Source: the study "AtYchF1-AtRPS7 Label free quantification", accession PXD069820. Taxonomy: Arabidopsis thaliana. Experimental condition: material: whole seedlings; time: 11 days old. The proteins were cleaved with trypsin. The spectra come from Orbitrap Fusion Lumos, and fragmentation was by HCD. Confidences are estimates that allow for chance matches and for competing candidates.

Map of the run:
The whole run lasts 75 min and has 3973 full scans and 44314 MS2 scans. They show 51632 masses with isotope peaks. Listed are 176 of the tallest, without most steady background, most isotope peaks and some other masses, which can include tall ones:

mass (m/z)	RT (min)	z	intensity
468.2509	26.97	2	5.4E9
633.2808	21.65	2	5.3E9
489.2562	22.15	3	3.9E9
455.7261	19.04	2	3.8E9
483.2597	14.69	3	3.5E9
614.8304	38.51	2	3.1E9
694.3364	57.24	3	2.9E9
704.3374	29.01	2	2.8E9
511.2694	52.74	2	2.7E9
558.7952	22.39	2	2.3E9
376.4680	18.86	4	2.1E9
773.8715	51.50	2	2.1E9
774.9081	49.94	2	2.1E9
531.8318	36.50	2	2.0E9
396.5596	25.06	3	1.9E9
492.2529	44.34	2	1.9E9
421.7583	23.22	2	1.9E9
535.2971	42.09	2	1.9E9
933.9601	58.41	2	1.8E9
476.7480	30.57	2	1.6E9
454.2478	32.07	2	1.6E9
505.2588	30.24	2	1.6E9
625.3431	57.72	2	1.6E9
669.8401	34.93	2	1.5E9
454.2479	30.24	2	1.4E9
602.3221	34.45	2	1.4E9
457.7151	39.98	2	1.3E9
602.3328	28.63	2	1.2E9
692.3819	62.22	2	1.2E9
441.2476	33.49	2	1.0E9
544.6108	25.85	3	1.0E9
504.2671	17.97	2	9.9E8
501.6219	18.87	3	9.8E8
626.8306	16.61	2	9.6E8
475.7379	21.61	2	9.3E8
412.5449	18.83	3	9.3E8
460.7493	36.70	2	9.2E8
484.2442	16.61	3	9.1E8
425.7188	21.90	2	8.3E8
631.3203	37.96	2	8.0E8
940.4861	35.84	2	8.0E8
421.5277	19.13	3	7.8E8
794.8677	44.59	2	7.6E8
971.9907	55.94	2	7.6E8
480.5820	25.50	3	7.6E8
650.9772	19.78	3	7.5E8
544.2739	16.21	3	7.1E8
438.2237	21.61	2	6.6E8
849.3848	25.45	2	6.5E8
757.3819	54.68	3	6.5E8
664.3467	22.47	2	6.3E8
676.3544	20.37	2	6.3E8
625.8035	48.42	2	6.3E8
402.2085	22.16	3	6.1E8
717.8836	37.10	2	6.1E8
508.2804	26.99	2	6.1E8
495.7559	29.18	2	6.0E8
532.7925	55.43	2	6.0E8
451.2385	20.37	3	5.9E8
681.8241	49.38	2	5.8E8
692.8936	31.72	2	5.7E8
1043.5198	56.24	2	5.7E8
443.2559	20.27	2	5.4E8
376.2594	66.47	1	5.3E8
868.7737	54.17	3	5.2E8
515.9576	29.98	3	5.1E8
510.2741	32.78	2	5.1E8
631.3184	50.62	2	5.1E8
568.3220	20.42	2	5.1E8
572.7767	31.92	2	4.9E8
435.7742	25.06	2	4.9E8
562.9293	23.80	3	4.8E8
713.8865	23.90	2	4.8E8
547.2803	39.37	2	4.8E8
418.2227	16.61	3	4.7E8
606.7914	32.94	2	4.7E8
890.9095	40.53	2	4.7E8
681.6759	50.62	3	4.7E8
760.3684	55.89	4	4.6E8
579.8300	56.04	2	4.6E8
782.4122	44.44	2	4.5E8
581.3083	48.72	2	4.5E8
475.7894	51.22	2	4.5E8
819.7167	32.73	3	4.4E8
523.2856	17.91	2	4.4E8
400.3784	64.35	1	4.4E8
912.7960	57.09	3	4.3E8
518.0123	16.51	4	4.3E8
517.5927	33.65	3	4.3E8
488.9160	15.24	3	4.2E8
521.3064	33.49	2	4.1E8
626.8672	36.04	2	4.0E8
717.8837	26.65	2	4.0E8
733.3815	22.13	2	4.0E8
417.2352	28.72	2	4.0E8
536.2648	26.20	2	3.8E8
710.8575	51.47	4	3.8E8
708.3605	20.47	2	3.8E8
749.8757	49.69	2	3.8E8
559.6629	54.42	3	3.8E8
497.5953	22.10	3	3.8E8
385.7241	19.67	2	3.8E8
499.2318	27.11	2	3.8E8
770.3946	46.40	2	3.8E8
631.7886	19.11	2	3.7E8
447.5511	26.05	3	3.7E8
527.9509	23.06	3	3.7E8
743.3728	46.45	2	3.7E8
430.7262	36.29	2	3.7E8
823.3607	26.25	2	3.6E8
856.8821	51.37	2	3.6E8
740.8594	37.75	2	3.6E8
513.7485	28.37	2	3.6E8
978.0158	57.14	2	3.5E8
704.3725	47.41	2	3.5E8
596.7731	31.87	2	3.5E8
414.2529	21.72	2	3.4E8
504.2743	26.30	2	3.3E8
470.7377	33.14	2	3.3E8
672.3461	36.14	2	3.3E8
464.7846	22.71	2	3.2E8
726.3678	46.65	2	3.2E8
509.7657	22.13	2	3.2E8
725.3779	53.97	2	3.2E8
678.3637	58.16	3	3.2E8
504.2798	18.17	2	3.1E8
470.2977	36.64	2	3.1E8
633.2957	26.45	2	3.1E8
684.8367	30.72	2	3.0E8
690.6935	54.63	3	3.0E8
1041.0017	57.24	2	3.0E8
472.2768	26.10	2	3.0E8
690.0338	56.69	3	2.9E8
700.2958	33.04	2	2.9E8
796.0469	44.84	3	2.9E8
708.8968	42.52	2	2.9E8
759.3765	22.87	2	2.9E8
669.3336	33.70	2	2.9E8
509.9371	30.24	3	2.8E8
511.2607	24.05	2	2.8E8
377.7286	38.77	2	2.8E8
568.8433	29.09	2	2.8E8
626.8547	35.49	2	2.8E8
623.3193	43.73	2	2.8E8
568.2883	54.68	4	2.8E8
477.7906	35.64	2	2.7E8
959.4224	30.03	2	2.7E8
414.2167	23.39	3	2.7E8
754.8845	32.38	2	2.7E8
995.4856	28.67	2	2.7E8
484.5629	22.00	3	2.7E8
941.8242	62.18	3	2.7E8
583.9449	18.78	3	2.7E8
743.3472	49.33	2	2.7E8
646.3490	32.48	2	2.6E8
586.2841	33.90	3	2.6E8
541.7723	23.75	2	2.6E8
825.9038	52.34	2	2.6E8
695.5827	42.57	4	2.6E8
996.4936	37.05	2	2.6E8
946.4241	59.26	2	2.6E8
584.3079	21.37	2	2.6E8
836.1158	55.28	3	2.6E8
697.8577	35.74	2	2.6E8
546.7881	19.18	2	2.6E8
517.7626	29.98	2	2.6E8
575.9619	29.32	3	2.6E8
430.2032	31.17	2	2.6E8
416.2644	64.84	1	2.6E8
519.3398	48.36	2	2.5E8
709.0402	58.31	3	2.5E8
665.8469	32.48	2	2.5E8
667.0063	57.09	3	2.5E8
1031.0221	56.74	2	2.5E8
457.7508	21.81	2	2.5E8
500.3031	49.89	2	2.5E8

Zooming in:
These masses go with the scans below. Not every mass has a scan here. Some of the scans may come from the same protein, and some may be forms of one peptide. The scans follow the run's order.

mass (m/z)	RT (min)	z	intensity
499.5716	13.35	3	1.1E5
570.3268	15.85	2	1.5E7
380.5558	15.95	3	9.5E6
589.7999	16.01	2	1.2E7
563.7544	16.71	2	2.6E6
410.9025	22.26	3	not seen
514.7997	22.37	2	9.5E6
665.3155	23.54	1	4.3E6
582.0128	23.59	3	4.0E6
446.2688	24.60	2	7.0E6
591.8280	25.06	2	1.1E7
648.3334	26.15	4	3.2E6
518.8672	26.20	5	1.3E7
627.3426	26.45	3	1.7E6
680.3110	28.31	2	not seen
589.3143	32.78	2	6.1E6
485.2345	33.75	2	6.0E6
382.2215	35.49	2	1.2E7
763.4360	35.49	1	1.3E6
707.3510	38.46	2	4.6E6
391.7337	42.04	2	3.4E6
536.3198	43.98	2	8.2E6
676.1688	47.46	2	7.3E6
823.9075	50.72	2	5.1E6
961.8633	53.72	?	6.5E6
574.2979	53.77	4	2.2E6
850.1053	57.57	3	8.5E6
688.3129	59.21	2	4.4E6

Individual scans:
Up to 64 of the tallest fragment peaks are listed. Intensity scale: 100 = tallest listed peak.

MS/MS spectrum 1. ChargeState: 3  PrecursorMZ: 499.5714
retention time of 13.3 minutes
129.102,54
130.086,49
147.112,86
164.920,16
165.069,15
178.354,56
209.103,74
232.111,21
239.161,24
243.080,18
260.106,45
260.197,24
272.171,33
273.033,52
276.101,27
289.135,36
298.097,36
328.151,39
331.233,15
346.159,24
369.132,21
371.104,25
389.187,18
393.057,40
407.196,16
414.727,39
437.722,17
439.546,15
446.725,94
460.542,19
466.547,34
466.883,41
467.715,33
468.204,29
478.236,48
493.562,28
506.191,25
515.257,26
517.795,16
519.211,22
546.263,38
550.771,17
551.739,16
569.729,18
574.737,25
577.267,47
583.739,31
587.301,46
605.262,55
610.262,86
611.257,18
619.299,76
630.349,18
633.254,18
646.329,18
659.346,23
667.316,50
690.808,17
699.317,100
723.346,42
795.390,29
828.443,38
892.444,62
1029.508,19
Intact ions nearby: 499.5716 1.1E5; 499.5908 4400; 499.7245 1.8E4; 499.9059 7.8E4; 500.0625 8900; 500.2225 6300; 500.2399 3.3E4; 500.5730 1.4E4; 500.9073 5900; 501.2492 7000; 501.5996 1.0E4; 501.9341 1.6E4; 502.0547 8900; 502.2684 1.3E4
Top hit: VC[Carbamidomethyl]HAHPTM[Oxidation]SEALK - 50%; else VC[Carbamidomethyl]HAHPTM[Oxidation]SEAIK - 50%
The sequence fits with Ile and with Leu.
Peak labels under the best match: 147.11 y1+ +K; 260.20 y2+ +L; 331.23 y3+ +A; 795.39 y7+; 892.44 y8+ +P; 446.73 y8++; 1029.51 y9+ +H; 515.26 y9++; 550.77 y10++ +A; 619.30 y11++ +H; 699.32 y12++ +C[Carbamidomethyl]; 466.55 y12+++; 260.11 b2+ +VC[Carbamidomethyl]; 468.20 b4+ +HA; 605.26 b5+ +H; 583.74 b10++; 129.10 y1-H2O+; 130.09 y1-NH3+; 630.35 y6-CH4SO+; 828.44 y8-CH4SO+; 414.73 y8-CH4SO++; 437.72 y8-H2O++; 587.30 y11-CH4SO++; 667.32 y12-CH4SO++; 690.81 y12-NH3++; 574.74 b10-H2O++; 232.11 a2+; 577.27 a5+; 478.24 prec-CH4SO+++; 493.56 prec-H2O+++; 209.10 internal HA; 298.10 internal C[Carbamidomethyl]H; 346.16 internal HAH; 369.13 internal C[Carbamidomethyl]HA; 506.19 internal C[Carbamidomethyl]HAH; 633.25 internal PTM[Oxidation]SEA; 466.88 y12+++ isotope

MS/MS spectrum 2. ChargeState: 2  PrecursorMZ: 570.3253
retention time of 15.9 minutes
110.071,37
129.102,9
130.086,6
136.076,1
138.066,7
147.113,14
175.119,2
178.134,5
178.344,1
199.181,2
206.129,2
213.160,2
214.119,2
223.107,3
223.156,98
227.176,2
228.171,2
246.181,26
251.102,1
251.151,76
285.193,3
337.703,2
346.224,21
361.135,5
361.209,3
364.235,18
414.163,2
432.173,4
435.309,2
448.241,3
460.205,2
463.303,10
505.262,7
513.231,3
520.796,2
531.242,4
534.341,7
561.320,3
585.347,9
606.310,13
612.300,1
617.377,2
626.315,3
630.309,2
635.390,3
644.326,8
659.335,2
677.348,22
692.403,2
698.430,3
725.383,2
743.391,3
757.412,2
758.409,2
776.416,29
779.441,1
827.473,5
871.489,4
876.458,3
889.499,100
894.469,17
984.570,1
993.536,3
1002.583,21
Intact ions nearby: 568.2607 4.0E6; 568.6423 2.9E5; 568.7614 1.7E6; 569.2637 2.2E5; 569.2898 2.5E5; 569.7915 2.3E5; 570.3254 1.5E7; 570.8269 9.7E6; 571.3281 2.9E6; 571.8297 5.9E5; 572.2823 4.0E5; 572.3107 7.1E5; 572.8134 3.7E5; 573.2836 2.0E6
Top hit: HIIVATGSDVK - 99%
Peak labels: 147.11 y1+ +K; 246.18 y2+ +V; 361.21 y3+ +D; 448.24 y4+ +S; 505.26 y5+ +G; 606.31 y6+ +T; 677.35 y7+ +A; 776.42 y8+ +V; 889.50 y9+ +I; 1002.58 y10+ +I; 251.15 b2+ +HI; 364.24 b3+ +I; 463.30 b4+ +V; 534.34 b5+ +A; 635.39 b6+ +T; 692.40 b7+ +G; 779.44 b8+ +S; 894.47 b9+ +D; 993.54 b10+ +V; 129.10 y1-H2O+; 130.09 y1-NH3+; 228.17 y2-H2O+; 659.34 y7-H2O+; 758.41 y8-H2O+; 871.49 y9-H2O+; 984.57 y10-H2O+; 346.22 b3-H2O+; 617.38 b6-H2O+; 337.70 b7-H2O++; 876.46 b9-H2O+; 223.16 a2+; 435.31 a4+; 561.32 prec-H2O++; 199.18 internal II-CO; 213.16 internal IV; 227.18 internal II; 361.14 internal TGSD; 110.07 Imm-H

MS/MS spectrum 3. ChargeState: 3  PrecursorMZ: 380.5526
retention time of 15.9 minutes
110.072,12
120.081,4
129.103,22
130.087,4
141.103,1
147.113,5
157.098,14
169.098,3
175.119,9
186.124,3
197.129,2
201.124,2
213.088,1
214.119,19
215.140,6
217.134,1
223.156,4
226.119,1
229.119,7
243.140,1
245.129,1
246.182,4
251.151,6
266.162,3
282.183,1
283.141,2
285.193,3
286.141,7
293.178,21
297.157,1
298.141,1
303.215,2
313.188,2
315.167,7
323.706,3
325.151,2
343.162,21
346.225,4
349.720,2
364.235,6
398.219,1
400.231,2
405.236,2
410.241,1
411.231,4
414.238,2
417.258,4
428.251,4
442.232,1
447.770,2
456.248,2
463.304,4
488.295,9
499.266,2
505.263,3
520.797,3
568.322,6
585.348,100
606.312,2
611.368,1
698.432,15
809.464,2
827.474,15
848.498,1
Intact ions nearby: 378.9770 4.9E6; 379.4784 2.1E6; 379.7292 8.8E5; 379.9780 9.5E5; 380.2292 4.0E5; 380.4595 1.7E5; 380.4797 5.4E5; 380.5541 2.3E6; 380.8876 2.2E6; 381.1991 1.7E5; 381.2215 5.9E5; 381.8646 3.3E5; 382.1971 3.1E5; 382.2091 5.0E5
The same neutral mass as scan 2, at another charge and at about the same time. Recurring here: scan 2's b2+, b3+, b4+, y1+, y2+, y5+ and y6+.
Top hit: HIIVATGSDVK - 90%
Peak labels: 147.11 y1+ +K; 246.18 y2+ +V; 505.26 y5+ +GSD; 606.31 y6+ +T; 251.15 b2+ +HI; 364.24 b3+ +I; 463.30 b4+ +V; 129.10 y1-H2O+; 130.09 y1-NH3+; 346.23 b3-H2O+; 223.16 a2+; 110.07 Imm-H

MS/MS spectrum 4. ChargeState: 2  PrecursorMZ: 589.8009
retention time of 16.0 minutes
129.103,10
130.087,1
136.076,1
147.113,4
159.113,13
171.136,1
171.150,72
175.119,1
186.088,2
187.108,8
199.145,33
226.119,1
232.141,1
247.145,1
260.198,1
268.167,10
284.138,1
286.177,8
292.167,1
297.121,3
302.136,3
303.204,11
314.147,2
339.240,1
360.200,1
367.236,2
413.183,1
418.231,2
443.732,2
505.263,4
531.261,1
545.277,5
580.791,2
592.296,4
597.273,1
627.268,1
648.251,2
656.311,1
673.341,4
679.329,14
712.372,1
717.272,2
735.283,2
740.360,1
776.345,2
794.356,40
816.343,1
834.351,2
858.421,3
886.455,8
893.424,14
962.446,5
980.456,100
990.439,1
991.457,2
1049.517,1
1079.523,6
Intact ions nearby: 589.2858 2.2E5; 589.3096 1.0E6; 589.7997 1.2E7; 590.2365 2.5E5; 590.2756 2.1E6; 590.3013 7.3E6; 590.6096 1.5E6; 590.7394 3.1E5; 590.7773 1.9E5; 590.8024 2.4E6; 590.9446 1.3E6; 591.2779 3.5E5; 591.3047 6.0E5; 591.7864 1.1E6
Top hit: VVSVDSSSDGVK - 99%
Peak labels: 147.11 y1+ +K; 303.20 y3+ +GV; 418.23 y4+ +D; 505.26 y5+ +S; 592.30 y6+ +S; 679.33 y7+ +S; 794.36 y8+ +D; 893.42 y9+ +V; 980.46 y10+ +S; 1079.52 y11+ +V; 199.15 b2+ +VV; 286.18 b3+ +S; 129.10 y1-H2O+; 130.09 y1-NH3+; 776.35 y8-H2O+; 962.45 y10-H2O+; 531.26 y11-H2O++; 268.17 b3-H2O+; 367.24 b4-H2O+; 171.15 a2+; 580.79 prec-H2O++; 159.11 internal VS-CO; 187.11 internal VS; 302.14 internal SVD

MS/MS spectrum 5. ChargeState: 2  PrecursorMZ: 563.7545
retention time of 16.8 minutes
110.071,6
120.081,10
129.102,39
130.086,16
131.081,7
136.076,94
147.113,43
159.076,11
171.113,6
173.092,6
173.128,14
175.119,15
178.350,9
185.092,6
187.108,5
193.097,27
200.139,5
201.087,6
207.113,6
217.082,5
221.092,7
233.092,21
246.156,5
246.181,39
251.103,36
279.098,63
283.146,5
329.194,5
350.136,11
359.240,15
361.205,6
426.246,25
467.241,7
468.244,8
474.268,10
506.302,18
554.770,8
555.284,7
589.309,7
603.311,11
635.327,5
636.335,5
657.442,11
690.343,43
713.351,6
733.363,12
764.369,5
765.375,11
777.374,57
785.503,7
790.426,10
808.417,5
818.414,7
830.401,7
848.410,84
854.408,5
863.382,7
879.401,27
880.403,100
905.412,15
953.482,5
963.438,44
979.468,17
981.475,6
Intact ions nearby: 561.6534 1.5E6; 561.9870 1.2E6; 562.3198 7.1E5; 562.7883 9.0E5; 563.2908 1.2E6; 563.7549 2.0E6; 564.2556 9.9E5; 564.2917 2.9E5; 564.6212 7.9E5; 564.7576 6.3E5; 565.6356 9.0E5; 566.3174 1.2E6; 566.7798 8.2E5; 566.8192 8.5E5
Top hit: YDASSEDIAR - 99%
Peak labels: 175.12 y1+ +R; 246.16 y2+ +A; 359.24 y3+ +I; 474.27 y4+ +D; 603.31 y5+ +E; 690.34 y6+ +S; 777.37 y7+ +S; 848.41 y8+ +A; 963.44 y9+ +D; 279.10 b2+ +YD; 350.14 b3+ +A; 830.40 y8-H2O+; 251.10 a2+; 131.08 internal AS-CO; 159.08 internal AS; 217.08 internal SE; 136.08 Imm-Y

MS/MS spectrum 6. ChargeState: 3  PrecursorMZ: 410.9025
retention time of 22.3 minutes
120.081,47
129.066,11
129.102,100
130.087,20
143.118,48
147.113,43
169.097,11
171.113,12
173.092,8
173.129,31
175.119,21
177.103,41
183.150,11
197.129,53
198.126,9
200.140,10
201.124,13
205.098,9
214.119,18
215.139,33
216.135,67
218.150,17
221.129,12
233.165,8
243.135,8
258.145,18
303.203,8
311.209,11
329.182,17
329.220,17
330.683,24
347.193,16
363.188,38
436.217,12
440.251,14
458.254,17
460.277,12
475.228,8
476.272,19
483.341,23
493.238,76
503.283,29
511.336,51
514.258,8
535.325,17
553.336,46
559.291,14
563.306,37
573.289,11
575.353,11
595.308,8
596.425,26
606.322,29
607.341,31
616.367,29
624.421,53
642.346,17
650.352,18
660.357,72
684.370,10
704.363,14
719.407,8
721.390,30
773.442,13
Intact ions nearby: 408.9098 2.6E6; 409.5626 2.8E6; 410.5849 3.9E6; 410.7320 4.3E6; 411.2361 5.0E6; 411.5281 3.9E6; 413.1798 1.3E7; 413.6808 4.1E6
Top hit: EISKIPSLSEK - 99%
Peak labels: 147.11 y1+ +K; 363.19 y3+ +SE; 476.27 y4+ +L; 563.31 y5+ +S; 660.36 y6+ +P; 330.68 y6++; 773.44 y7+ +I; 243.14 b2+ +EI; 129.10 y1-H2O+; 130.09 y1-NH3+; 258.15 y2-H2O+; 173.09 y3-H2O++; 642.35 y6-H2O+; 440.25 b4-H2O+; 553.34 b5-H2O+; 215.14 a2+; 311.21 internal ISK-H2O; 329.22 internal ISK

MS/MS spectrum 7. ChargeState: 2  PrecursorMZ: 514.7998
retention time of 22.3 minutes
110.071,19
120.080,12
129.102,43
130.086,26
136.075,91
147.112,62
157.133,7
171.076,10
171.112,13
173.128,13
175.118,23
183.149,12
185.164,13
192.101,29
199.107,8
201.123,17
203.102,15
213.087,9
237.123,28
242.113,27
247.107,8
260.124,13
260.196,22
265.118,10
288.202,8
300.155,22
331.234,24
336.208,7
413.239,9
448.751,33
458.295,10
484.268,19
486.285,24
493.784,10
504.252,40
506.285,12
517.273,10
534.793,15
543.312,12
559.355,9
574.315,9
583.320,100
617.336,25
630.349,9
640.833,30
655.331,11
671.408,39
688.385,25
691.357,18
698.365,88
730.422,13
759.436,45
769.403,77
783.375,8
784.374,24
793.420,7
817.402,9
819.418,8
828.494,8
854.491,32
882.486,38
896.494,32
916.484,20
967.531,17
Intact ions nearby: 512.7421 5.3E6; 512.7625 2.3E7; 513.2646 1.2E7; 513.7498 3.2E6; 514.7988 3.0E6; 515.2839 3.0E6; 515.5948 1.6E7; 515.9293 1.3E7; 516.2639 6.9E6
Top hit: RMVVPDALK - 98%
Peak labels: 147.11 y1+ +K; 260.20 y2+ +L; 331.23 y3+ +A; 543.31 y5+ +PD; 486.29 b4+; 698.37 b6+ +PD; 769.40 b7+ +A; 882.49 b8+ +L; 129.10 y1-H2O+; 130.09 y1-NH3+; 854.49 a8+; 506.29 prec-NH3++; 300.16 internal DAL
Probably co-isolated: YTDPTAHAEVTAIR/3 at m/z 515.60, with 175.12 y1+; 265.12 b2+; 288.20 y2+; 559.36 y5+; 759.44 y7+; 896.49 y8+; 967.53 y9+

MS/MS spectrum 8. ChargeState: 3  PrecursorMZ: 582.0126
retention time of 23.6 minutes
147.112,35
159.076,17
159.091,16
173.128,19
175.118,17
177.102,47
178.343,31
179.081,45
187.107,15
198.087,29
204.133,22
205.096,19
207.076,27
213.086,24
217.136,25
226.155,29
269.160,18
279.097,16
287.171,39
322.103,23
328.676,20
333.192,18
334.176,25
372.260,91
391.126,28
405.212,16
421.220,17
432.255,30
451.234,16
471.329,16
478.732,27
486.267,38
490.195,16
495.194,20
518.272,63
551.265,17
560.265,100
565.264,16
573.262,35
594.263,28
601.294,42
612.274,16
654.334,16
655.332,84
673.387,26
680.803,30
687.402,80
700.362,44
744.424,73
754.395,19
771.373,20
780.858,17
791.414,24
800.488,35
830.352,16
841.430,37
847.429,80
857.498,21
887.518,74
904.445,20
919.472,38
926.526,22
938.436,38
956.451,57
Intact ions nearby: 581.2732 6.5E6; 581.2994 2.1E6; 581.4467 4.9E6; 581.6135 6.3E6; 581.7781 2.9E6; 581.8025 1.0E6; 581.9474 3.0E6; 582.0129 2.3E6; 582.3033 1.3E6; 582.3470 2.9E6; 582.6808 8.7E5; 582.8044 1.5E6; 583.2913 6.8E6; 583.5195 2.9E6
Top hit: KIVSSTGALSLSEVPKK - 99%
Peak labels: 147.11 y1+ +K; 372.26 y3+ +PK; 471.33 y4+ +V; 687.40 y6+ +SE; 800.49 y7+ +L; 887.52 y8+ +S; 673.39 b7+; 744.42 b8+ +A; 926.53 b10-H2O+
Probably co-isolated: NENHVFPDAIGHHIQNVTVHEGEHDSHGSIR/6 at m/z 581.28, with 175.12 y1+; 432.26 y4+; 495.19 b4+; 594.26 b5+; 771.37 y7+

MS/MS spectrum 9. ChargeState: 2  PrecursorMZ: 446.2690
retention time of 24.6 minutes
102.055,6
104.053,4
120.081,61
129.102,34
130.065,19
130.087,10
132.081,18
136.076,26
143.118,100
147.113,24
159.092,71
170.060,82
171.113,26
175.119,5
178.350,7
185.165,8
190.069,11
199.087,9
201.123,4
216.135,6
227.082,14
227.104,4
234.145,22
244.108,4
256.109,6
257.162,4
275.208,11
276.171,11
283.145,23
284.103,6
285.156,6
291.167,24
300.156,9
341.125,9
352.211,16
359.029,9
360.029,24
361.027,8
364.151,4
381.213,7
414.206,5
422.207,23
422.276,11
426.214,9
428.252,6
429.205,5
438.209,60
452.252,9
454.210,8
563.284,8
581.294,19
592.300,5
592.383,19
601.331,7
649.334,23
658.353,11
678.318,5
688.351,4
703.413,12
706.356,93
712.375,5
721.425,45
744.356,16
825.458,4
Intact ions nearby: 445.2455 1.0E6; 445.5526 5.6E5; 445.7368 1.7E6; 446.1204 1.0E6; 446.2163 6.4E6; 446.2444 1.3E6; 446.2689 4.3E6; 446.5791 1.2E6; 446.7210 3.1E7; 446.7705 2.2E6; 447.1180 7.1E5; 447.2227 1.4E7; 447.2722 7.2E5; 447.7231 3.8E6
Top hit: GIEGLFKK - 99%
Peak labels: 147.11 y1+ +K; 275.21 y2+ +K; 422.28 y3+ +F; 592.38 y5+ +GL; 721.43 y6+ +E; 171.11 b2+ +GI; 300.16 b3+ +E; 129.10 y1-H2O+; 130.09 y1-NH3+; 703.41 y6-H2O+; 352.21 y6-H2O++; 452.25 b5-H2O+; 143.12 a2+; 102.06 Imm-E; 120.08 Imm-F
Probably co-isolated: WGGGIMGSK/2 at m/z 446.72, with 234.15 y2+; 244.11 b2+; 291.17 y3+; 422.21 y4+; 649.33 y7+; 706.36 y8+

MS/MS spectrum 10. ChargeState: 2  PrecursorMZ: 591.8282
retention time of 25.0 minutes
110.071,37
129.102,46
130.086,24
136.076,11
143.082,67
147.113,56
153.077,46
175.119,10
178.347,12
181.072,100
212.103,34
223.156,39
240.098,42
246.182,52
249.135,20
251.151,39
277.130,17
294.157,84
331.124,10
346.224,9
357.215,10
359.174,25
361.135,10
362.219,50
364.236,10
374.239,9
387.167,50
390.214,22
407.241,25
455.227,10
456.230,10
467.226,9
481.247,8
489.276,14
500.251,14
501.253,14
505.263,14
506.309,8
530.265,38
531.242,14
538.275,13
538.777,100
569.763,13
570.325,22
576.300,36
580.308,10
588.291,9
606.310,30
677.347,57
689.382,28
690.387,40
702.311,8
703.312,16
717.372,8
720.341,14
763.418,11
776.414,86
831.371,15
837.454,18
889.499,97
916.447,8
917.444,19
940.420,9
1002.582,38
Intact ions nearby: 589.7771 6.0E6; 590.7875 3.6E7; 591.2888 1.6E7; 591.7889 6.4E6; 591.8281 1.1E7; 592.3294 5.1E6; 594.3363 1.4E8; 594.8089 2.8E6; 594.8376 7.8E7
Against scan 2, the neutral mass is about 43.01 Da heavier. The peaks in common include that scan's y1+, y2+, y5+, y6+, y7+, y8+, y9+ and y10+. Moved by the same mass: scan 2's b2+ to 294.16, b3+ to 407.24, b4+ to 506.31.
Top hit: [Carbamyl]-HIIVATGSDVK - 90%
Peak labels: 147.11 y1+ +K; 246.18 y2+ +V; 505.26 y5+ +GSD; 606.31 y6+ +T; 677.35 y7+ +A; 776.41 y8+ +V; 889.50 y9+ +I; 1002.58 y10+ +I; 181.07 b1+ +[Carbamyl]-H; 294.16 b2+ +I; 407.24 b3+ +I; 506.31 b4+ +V; 129.10 y1-H2O+; 130.09 y1-NH3+; 153.08 a1+; 361.14 internal TGSD; 110.07 Imm-H

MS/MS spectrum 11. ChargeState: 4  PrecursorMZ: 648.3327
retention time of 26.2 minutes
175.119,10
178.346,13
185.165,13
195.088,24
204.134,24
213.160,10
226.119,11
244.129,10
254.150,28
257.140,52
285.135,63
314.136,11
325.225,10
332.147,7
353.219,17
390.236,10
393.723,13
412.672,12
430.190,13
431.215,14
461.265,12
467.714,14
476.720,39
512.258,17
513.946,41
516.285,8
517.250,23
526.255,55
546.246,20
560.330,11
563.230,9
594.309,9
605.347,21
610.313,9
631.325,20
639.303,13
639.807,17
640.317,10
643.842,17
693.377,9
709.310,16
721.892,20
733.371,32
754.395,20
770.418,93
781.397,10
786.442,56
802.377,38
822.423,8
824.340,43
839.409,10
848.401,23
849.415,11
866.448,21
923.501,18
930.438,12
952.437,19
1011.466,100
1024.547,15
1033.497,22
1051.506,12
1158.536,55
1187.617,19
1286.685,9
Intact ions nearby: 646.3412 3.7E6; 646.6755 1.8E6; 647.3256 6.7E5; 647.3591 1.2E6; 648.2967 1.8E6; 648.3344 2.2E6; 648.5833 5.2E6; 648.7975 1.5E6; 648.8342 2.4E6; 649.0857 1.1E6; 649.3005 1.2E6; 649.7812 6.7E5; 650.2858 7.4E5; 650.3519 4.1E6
Top hit: HGHVDYDKVPGVVYTHPEVASVGK - 99%
Peak labels: 204.13 y2+ +GK; 390.24 y4+ +SV; 786.44 y8+; 393.72 y8++; 923.50 y9+ +H; 1024.55 y10+ +T; 1187.62 y11+ +Y; 594.31 y11++; 1286.69 y12+ +V; 643.84 y12++; 693.38 y13++ +V; 721.89 y14++ +G; 770.42 y15++ +P; 513.95 y15+++; 195.09 b2+ +HG; 332.15 b3+ +H; 431.22 b4+ +V; 546.25 b5+ +D; 709.31 b6+ +Y; 824.34 b7+ +D; 412.67 b7++; 952.44 b8+ +K; 476.72 b8++; 1051.51 b9+ +V; 526.26 b9++; 314.14 b3-H2O+; 467.71 b8-H2O++; 1033.50 b9-H2O+; 517.25 b9-H2O++; 244.13 internal DK; 254.15 internal VPG; 325.23 internal KVP; 353.22 internal VPGV; 516.29 internal PGVVY
Probably co-isolated: HFYDGMEIQR/2 at m/z 648.30, with 175.12 y1+; 285.14 b2+; 563.23 b4+; 733.37 y6+; 848.40 y7+; 1011.47 y8+; 1158.54 y9+

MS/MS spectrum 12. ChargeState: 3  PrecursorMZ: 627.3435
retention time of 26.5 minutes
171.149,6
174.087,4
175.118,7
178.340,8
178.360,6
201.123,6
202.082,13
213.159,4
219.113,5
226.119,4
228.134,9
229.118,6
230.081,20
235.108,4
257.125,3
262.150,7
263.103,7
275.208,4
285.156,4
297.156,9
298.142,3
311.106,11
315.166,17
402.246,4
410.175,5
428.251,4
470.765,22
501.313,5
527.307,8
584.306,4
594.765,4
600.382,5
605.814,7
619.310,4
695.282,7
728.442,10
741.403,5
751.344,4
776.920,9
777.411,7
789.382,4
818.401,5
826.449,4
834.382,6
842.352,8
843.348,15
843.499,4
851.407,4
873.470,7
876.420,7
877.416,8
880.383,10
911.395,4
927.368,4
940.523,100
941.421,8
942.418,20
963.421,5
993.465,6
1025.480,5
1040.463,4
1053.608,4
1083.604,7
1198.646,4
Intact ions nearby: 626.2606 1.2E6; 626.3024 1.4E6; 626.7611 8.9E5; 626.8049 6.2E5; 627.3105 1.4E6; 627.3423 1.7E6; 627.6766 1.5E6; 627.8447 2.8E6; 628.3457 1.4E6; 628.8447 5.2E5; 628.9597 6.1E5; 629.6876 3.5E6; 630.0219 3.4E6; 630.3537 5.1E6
Top hit: LDVANAVNPLPKEEDKK - 90%
Peak labels: 275.21 y2+ +KK; 873.47 y7+; 1083.60 y9+ +PL; 741.40 y13++; 776.92 y14++ +A; 826.45 y15++ +V; 229.12 b2+ +LD; 584.31 b6+; 201.12 a2+
Probably co-isolated: NSLPDQVVVQR/2 at m/z 627.84, with 175.12 y1+; 202.08 b2+; 315.17 b3+; 402.25 y3+; 501.31 y4+; 600.38 y5+; 728.44 y6+; 940.52 y8+; 1053.61 y9+

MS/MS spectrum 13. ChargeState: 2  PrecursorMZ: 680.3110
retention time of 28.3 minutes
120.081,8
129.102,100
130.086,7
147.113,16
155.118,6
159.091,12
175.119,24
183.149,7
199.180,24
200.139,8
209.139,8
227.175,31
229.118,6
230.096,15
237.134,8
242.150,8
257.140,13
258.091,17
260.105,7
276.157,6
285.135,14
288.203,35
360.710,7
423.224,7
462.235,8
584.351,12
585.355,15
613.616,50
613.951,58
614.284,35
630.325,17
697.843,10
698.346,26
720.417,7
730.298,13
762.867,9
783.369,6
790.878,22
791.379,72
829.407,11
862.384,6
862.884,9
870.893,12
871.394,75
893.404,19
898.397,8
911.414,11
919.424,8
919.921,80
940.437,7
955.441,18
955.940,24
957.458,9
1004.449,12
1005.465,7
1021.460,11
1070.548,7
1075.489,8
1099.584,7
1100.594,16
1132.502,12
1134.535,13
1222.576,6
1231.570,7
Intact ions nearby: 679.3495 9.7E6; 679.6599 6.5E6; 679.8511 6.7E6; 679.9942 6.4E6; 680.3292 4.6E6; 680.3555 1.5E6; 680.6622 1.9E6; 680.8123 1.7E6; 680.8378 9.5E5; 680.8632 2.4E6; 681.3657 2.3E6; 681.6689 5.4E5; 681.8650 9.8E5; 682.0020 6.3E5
Top hit: HFDMAQPAWEK - 90%
Peak labels: 147.11 y1+ +K; 276.16 y2+ +E; 462.24 y3+ +W; 630.33 y5+ +PA; 1075.49 y9+; 285.14 b2+ +HF; 730.30 b6+; 129.10 y1-H2O+; 130.09 y1-NH3+; 257.14 a2+; 120.08 Imm-F; 159.09 Imm-W

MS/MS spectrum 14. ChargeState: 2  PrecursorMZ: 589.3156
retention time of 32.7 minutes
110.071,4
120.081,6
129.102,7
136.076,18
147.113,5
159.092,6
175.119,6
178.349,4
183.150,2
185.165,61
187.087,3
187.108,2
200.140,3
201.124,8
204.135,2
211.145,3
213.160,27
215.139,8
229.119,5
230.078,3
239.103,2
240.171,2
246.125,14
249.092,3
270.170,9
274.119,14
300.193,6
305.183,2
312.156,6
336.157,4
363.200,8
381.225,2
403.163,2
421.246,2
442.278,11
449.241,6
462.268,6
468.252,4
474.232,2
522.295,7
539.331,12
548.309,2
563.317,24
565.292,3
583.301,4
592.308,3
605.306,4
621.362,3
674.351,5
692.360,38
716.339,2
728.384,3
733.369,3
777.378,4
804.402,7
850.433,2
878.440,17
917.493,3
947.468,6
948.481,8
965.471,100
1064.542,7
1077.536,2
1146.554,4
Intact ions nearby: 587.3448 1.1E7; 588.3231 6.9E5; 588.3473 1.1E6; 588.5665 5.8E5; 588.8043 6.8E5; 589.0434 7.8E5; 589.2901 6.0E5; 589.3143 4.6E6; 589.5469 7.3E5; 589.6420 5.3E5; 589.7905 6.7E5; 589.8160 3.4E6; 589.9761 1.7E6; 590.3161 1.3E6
Top hit: LVSWETVSTR - 99%
Peak labels: 175.12 y1+ +R; 363.20 y3+ +ST; 462.27 y4+ +V; 563.32 y5+ +T; 692.36 y6+ +E; 878.44 y7+ +W; 965.47 y8+ +S; 1064.54 y9+ +V; 213.16 b2+ +LV; 300.19 b3+ +S; 674.35 y6-H2O+; 947.47 y8-H2O+; 474.23 y8-H2O++; 185.17 a2+; 187.11 internal VS; 201.12 internal TV; 246.13 internal SW-CO; 274.12 internal SW; 403.16 internal SWE; 159.09 Imm-W

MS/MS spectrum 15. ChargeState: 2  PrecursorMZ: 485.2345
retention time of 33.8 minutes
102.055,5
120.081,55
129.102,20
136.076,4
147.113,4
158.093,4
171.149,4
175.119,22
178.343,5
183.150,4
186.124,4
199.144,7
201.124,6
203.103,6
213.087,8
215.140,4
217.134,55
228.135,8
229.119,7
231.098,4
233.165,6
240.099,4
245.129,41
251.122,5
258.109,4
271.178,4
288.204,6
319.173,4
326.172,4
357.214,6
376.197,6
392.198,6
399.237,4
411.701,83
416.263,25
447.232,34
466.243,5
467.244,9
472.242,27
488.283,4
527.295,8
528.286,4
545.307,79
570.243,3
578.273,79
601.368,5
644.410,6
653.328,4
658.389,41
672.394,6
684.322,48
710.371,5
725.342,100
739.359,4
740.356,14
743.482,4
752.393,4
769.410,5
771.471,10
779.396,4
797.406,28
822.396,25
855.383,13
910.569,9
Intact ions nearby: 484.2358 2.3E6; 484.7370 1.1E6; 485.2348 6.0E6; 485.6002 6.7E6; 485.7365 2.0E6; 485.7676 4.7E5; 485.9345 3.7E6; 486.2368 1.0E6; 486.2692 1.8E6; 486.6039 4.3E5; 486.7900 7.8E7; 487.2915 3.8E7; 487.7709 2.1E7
Top hit: FPFMANSR - 99%
Peak labels: 175.12 y1+ +R; 376.20 y3+ +NS; 447.23 y4+ +A; 578.27 y5+ +M; 725.34 y6+ +F; 822.40 y7+ +P; 411.70 y7++; 245.13 b2+ +FP; 392.20 b3+ +F; 158.09 y1-NH3+; 217.13 a2+; 120.08 Imm-F
Probably co-isolated: KVEDPDLLEQIR/3 at m/z 485.60, with 288.20 y2+; 357.21 b3+; 416.26 y3+; 472.24 b4+; 545.31 y4+; 658.39 y5+; 684.32 b6+; 771.47 y6+; 797.41 b7+

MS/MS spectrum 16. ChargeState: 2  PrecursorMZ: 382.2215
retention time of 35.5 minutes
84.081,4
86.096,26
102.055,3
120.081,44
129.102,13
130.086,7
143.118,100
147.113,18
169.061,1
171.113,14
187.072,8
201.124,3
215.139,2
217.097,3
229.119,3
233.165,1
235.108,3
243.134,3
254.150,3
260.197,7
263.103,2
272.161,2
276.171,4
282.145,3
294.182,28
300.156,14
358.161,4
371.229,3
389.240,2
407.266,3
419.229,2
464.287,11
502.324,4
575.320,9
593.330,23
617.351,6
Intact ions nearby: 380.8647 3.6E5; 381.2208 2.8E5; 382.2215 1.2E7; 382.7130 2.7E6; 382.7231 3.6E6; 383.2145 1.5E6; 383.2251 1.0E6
Against scan 9, the neutral mass is about 128.10 Da lighter. The peaks in common include scan 9's b2+, b3+ and y1+. Shifted by that mass: scan 9's y3+ to 294.18 (y2+ here), y5+ to 464.29 (y4+ here), y6+ to 593.33 (y5+ here).
Top hit: GIEGLFK - 98%
Peak labels: 147.11 y1+ +K; 294.18 y2+ +F; 407.27 y3+ +L; 464.29 y4+ +G; 593.33 y5+ +E; 171.11 b2+ +GI; 300.16 b3+ +E; 129.10 y1-H2O+; 130.09 y1-NH3+; 276.17 y2-H2O+; 575.32 y5-H2O+; 282.15 b3-H2O+; 143.12 a2+; 272.16 a3+; 169.06 internal EG-H2O; 187.07 internal EG; 215.14 internal IE-CO; 243.13 internal IE; 84.08 Imm-K-NH3; 86.10 Imm-L/I; 102.06 Imm-E; 120.08 Imm-F

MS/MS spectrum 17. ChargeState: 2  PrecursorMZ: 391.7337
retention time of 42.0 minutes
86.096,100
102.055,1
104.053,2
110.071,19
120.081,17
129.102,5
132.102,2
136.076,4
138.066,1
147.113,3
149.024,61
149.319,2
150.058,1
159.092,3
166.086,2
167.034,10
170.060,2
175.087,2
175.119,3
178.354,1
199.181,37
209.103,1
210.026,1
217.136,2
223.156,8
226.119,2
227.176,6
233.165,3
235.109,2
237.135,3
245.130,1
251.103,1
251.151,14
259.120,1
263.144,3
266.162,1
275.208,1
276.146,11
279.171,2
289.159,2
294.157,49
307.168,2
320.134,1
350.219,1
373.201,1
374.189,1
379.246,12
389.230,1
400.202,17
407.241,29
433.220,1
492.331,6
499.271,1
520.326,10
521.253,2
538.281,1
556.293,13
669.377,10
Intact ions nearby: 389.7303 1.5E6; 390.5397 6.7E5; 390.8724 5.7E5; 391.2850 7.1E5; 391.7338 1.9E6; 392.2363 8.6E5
Top hit: ILGVHIM - 99%
Peak labels: 150.06 y1+ +M; 263.14 y2+ +I; 400.20 y3+ +H; 499.27 y4+ +V; 556.29 y5+ +G; 669.38 y6+ +L; 227.18 b2+ +IL; 520.33 b5+ +GVH; 245.13 y2-H2O+; 199.18 a2+; 492.33 a5+; 223.16 internal HI-CO; 237.14 internal VH; 251.15 internal HI; 294.16 internal GVH; 350.22 internal VHI; 407.24 internal LGVH; 86.10 Imm-L/I; 104.05 Imm-M; 110.07 Imm-H

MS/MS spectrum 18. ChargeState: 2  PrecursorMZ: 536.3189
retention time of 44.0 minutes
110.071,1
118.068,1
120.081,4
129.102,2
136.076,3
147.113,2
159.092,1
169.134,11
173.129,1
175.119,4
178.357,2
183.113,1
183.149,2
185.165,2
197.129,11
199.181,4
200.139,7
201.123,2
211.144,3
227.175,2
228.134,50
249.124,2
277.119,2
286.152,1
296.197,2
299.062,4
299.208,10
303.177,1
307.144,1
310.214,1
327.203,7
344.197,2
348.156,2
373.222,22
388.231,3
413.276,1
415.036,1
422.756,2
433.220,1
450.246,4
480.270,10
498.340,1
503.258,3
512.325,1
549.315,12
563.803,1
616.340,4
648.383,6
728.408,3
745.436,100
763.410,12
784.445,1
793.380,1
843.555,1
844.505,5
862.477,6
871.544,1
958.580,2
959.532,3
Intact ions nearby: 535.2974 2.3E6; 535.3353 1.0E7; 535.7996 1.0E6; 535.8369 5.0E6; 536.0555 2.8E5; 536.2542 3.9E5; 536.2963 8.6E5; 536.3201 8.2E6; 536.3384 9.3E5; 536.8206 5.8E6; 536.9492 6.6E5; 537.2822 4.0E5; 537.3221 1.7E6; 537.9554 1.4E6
Top hit: GGIVPVVFQR - 99%
Peak labels: 175.12 y1+ +R; 303.18 y2+ +Q; 450.25 y3+ +F; 549.32 y4+ +V; 648.38 y5+ +V; 745.44 y6+ +P; 373.22 y6++; 844.51 y7+ +V; 422.76 y7++; 228.13 b3+ +GGI; 327.20 b4+ +V; 286.15 y2-NH3+; 433.22 y3-NH3+; 728.41 y6-NH3+; 200.14 a3+; 299.21 a4+; 169.13 internal VP-CO; 197.13 internal VP; 296.20 internal VPV; 120.08 Imm-F
Probably co-isolated: IPVFLDGGVR/2 at m/z 536.81, with 211.14 b2+; 310.21 b3+; 388.23 y4+; 503.26 y5+; 616.34 y6+; 763.41 y7+; 862.48 y8+; 959.53 y9+

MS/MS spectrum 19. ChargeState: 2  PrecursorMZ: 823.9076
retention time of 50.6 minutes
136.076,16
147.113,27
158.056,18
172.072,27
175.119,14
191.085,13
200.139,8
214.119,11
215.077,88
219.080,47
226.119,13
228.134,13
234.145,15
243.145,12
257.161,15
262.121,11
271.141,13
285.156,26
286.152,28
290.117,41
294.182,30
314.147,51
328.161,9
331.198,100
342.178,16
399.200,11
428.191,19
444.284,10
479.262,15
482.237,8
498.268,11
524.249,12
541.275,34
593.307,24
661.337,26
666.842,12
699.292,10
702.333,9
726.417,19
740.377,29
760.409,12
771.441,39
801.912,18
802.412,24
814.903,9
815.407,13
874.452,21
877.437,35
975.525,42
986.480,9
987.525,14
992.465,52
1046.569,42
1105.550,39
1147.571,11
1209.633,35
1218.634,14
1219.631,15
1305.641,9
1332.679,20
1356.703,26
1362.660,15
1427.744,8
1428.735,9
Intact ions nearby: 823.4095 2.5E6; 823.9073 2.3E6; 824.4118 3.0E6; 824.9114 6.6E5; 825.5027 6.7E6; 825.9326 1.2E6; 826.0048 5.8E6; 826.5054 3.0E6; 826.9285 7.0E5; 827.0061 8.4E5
Top hit: [Carbamyl]-GALGGTC[Carbamidomethyl]LNVGC[Carbamidomethyl]IPSK - 85%
Peak labels: 147.11 y1+ +K; 234.15 y2+ +S; 331.20 y3+ +P; 444.28 y4+ +I; 661.34 y6+ +GC[Carbamidomethyl]; 760.41 y7+ +V; 874.45 y8+ +N; 987.53 y9+ +L; 1147.57 y10+ +C[Carbamidomethyl]; 1305.64 y12+ +GT; 1362.66 y13+ +G; 172.07 b2+ +[Carbamyl]-GA; 285.16 b3+ +L; 342.18 b4+ +G; 399.20 b5+ +G; 986.48 b10+; 482.24 b6-H2O+; 257.16 a3+; 814.90 prec-H2O++; 228.13 internal LGG; 271.14 internal NVG; 815.41 prec-H2O++ isotope

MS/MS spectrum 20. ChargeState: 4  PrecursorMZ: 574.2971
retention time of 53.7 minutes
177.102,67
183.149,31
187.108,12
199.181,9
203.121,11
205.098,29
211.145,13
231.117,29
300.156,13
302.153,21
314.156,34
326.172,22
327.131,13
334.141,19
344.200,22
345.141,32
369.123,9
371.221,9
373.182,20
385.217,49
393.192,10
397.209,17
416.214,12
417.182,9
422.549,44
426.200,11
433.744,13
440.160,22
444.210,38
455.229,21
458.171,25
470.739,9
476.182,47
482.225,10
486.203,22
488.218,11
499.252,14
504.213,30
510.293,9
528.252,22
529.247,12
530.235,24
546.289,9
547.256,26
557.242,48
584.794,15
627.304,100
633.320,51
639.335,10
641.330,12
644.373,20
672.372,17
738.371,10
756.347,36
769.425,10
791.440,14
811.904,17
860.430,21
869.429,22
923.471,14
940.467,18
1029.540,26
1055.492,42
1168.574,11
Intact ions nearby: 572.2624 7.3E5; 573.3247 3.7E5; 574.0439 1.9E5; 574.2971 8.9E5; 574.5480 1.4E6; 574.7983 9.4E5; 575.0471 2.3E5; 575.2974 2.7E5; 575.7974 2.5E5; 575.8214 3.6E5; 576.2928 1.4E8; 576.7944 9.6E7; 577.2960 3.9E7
Top hit: GFELKPPPYPLDALEPHMSR - 99%
Peak labels: 393.19 y3+ +MSR; 627.30 y5+ +PH; 314.16 y5++; 756.35 y6+ +E; 869.43 y7+ +L; 940.47 y8+ +A; 470.74 y8++; 1055.49 y9+ +D; 528.25 y9++; 1168.57 y10+ +L; 584.79 y10++; 633.32 y11++ +P; 422.55 y11+++; 811.90 y14++ +PPY; 860.43 y15++ +P; 205.10 b2+ +GF; 334.14 b3+ +E; 672.37 b6+ +LKP; 769.43 b7+ +P; 385.22 b7++; 433.74 b8++ +P; 1029.54 b9+ +Y; 177.10 a2+; 644.37 a6+; 183.15 internal PL-CO; 211.15 internal PL; 300.16 internal LDA; 326.17 internal PLD; 397.21 internal PLDA; 455.23 internal PPPY; 510.29 internal PLDAL; 639.34 internal PLDALE

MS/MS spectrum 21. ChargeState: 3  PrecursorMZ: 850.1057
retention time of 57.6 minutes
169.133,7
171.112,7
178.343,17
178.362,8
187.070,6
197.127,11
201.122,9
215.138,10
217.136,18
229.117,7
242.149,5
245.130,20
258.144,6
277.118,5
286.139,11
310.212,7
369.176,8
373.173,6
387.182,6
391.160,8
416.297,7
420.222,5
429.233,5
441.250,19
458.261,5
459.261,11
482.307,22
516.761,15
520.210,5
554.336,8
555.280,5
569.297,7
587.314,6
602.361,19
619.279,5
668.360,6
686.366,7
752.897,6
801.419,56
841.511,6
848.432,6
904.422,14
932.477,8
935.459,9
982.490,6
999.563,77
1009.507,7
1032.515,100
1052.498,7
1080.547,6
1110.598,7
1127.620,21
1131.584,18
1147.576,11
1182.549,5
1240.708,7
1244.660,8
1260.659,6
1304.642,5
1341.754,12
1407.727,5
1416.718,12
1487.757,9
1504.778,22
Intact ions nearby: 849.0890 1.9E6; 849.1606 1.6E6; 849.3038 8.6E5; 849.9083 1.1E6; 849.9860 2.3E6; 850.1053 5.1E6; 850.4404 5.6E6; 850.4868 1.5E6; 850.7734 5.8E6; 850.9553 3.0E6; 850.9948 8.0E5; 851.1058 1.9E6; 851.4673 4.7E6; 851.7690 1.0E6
Top hit: LGSEVTVVEFAGDIVPSMDGEIRK - 99%
Peak labels: 416.30 y3+ +IRK; 602.36 y5+ +GE; 848.43 y7+ +MD; 935.46 y8+ +S; 1032.52 y9+ +P; 516.76 y9++; 1131.58 y10+ +V; 1244.66 y11+ +I; 1416.72 y13+ +GD; 1487.76 y14+ +A; 171.11 b2+ +LG; 258.14 b3+ +S; 387.18 b4+ +E; 587.31 b6+ +VT; 686.37 b7+ +V; 1304.64 b13+; 369.18 b4-H2O+; 569.30 b6-H2O+; 668.36 b7-H2O+; 286.14 internal GDI; 310.21 internal IVP; 373.17 internal GSEV; 391.16 internal FAGD; 429.23 internal EVTV
Probably co-isolated: MIITLQPGYSIPPLR/2 at m/z 849.99, with 245.13 b2+; 459.26 b4+; 482.31 y4+; 999.56 y9+; 1127.62 y10+; 1240.71 y11+; 1341.75 y12+

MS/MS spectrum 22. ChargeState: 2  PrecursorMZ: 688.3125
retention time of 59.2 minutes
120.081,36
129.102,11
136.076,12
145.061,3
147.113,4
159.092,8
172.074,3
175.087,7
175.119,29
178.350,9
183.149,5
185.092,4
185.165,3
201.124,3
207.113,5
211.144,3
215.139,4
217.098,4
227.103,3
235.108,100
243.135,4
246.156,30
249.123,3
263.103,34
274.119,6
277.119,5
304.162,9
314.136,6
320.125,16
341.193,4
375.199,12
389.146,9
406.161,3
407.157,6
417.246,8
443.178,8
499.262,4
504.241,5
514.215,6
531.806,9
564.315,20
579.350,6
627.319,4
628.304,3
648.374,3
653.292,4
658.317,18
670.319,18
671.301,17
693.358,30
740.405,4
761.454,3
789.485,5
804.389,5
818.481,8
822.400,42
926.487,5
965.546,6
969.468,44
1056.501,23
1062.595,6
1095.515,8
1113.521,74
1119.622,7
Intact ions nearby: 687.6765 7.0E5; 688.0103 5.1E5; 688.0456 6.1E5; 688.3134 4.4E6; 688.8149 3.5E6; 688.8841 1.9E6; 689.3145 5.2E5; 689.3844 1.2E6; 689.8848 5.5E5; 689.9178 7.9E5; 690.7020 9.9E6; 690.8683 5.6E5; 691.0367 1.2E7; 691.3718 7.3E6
Top hit: DFGSFEEFLER - 99%
Peak labels: 175.12 y1+ +R; 304.16 y2+ +E; 417.25 y3+ +L; 564.32 y4+ +F; 693.36 y5+ +E; 822.40 y6+ +E; 969.47 y7+ +F; 1056.50 y8+ +S; 1113.52 y9+ +G; 263.10 b2+ +DF; 320.13 b3+ +G; 407.16 b4+ +S; 804.39 y6-H2O+; 1095.52 y9-H2O+; 389.15 b4-H2O+; 235.11 a2+; 145.06 internal GS; 215.14 internal LE-CO; 243.14 internal LE; 249.12 internal FE-CO; 277.12 internal FE; 406.16 internal FEE; 120.08 Imm-F

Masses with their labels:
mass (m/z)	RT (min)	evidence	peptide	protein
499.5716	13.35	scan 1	VC[Carbamidomethyl]HAHPTM[Oxidation]SEALK (I or L uncertain)	LPD1 (or a close relative)
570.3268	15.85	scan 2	HIIVATGSDVK	LPD1 (or a close relative)
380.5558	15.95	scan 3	HIIVATGSDVK	LPD1 (or a close relative)
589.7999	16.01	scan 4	VVSVDSSSDGVK	LPD1
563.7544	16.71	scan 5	YDASSEDIAR	LPD1 (or a close relative)
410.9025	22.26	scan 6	EISKIPSLSEK	rps14
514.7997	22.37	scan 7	RMVVPDALK	RPL13AA
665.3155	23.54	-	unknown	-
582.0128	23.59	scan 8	KIVSSTGALSLSEVPKK	LPD1
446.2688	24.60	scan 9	GIEGLFKK	LPD1
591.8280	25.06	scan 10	[Carbamyl]-HIIVATGSDVK	LPD1 (or a close relative)
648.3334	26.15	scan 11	HGHVDYDKVPGVVYTHPEVASVGK	LPD1
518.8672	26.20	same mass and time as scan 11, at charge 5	HGHVDYDKVPGVVYTHPEVASVGK	LPD1
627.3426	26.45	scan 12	LDVANAVNPLPKEEDKK	FSD2
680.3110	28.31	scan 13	HFDMAQPAWEK	EXPA11
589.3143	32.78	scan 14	LVSWETVSTR	FSD2
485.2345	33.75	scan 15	FPFMANSR	LPD1 (or a close relative)
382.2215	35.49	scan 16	GIEGLFK	LPD1
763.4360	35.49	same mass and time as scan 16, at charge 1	GIEGLFK	LPD1
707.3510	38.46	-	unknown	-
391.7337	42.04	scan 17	ILGVHIM	LPD1 (or a close relative)
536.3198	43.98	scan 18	GGIVPVVFQR	EXPA11
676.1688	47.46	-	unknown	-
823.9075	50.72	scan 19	[Carbamyl]-GALGGTC[Carbamidomethyl]LNVGC[Carbamidomethyl]IPSK	LPD1 (or a close relative)
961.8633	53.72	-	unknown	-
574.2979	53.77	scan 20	GFELKPPPYPLDALEPHMSR	FSD2
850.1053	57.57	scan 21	LGSEVTVVEFAGDIVPSMDGEIRK	LPD1
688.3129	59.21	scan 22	DFGSFEEFLER	FSD2

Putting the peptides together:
- Scans 1, 2, 3, 4, 5, 8, 9, 10, 11, 15, 16, 17, 19 and 21: 12 peptides of Dihydrolipoyl dehydrogenase 1, mitochondrial (LPD1, Q9M5K3). These scans cover residues 76-91, 138-145, 179-189, 200-216, 236-259, 278-289, 380-403, 420-427, 449-455 and 472-494 of its 507 residues. 6 of the peptides could also come from a close relative.
- Scans 12, 14, 20 and 22: 4 peptides of Superoxide dismutase [Fe] 2, chloroplastic (FSD2, Q9LU64). These scans cover residues 52-71, 155-165, 188-204 and 253-262 of its 305 residues.
- Scans 13 and 18: 2 peptides of Expansin-A11 (EXPA11, Q9LNU3). These scans cover residues 126-136 and 142-151 of its 252 residues.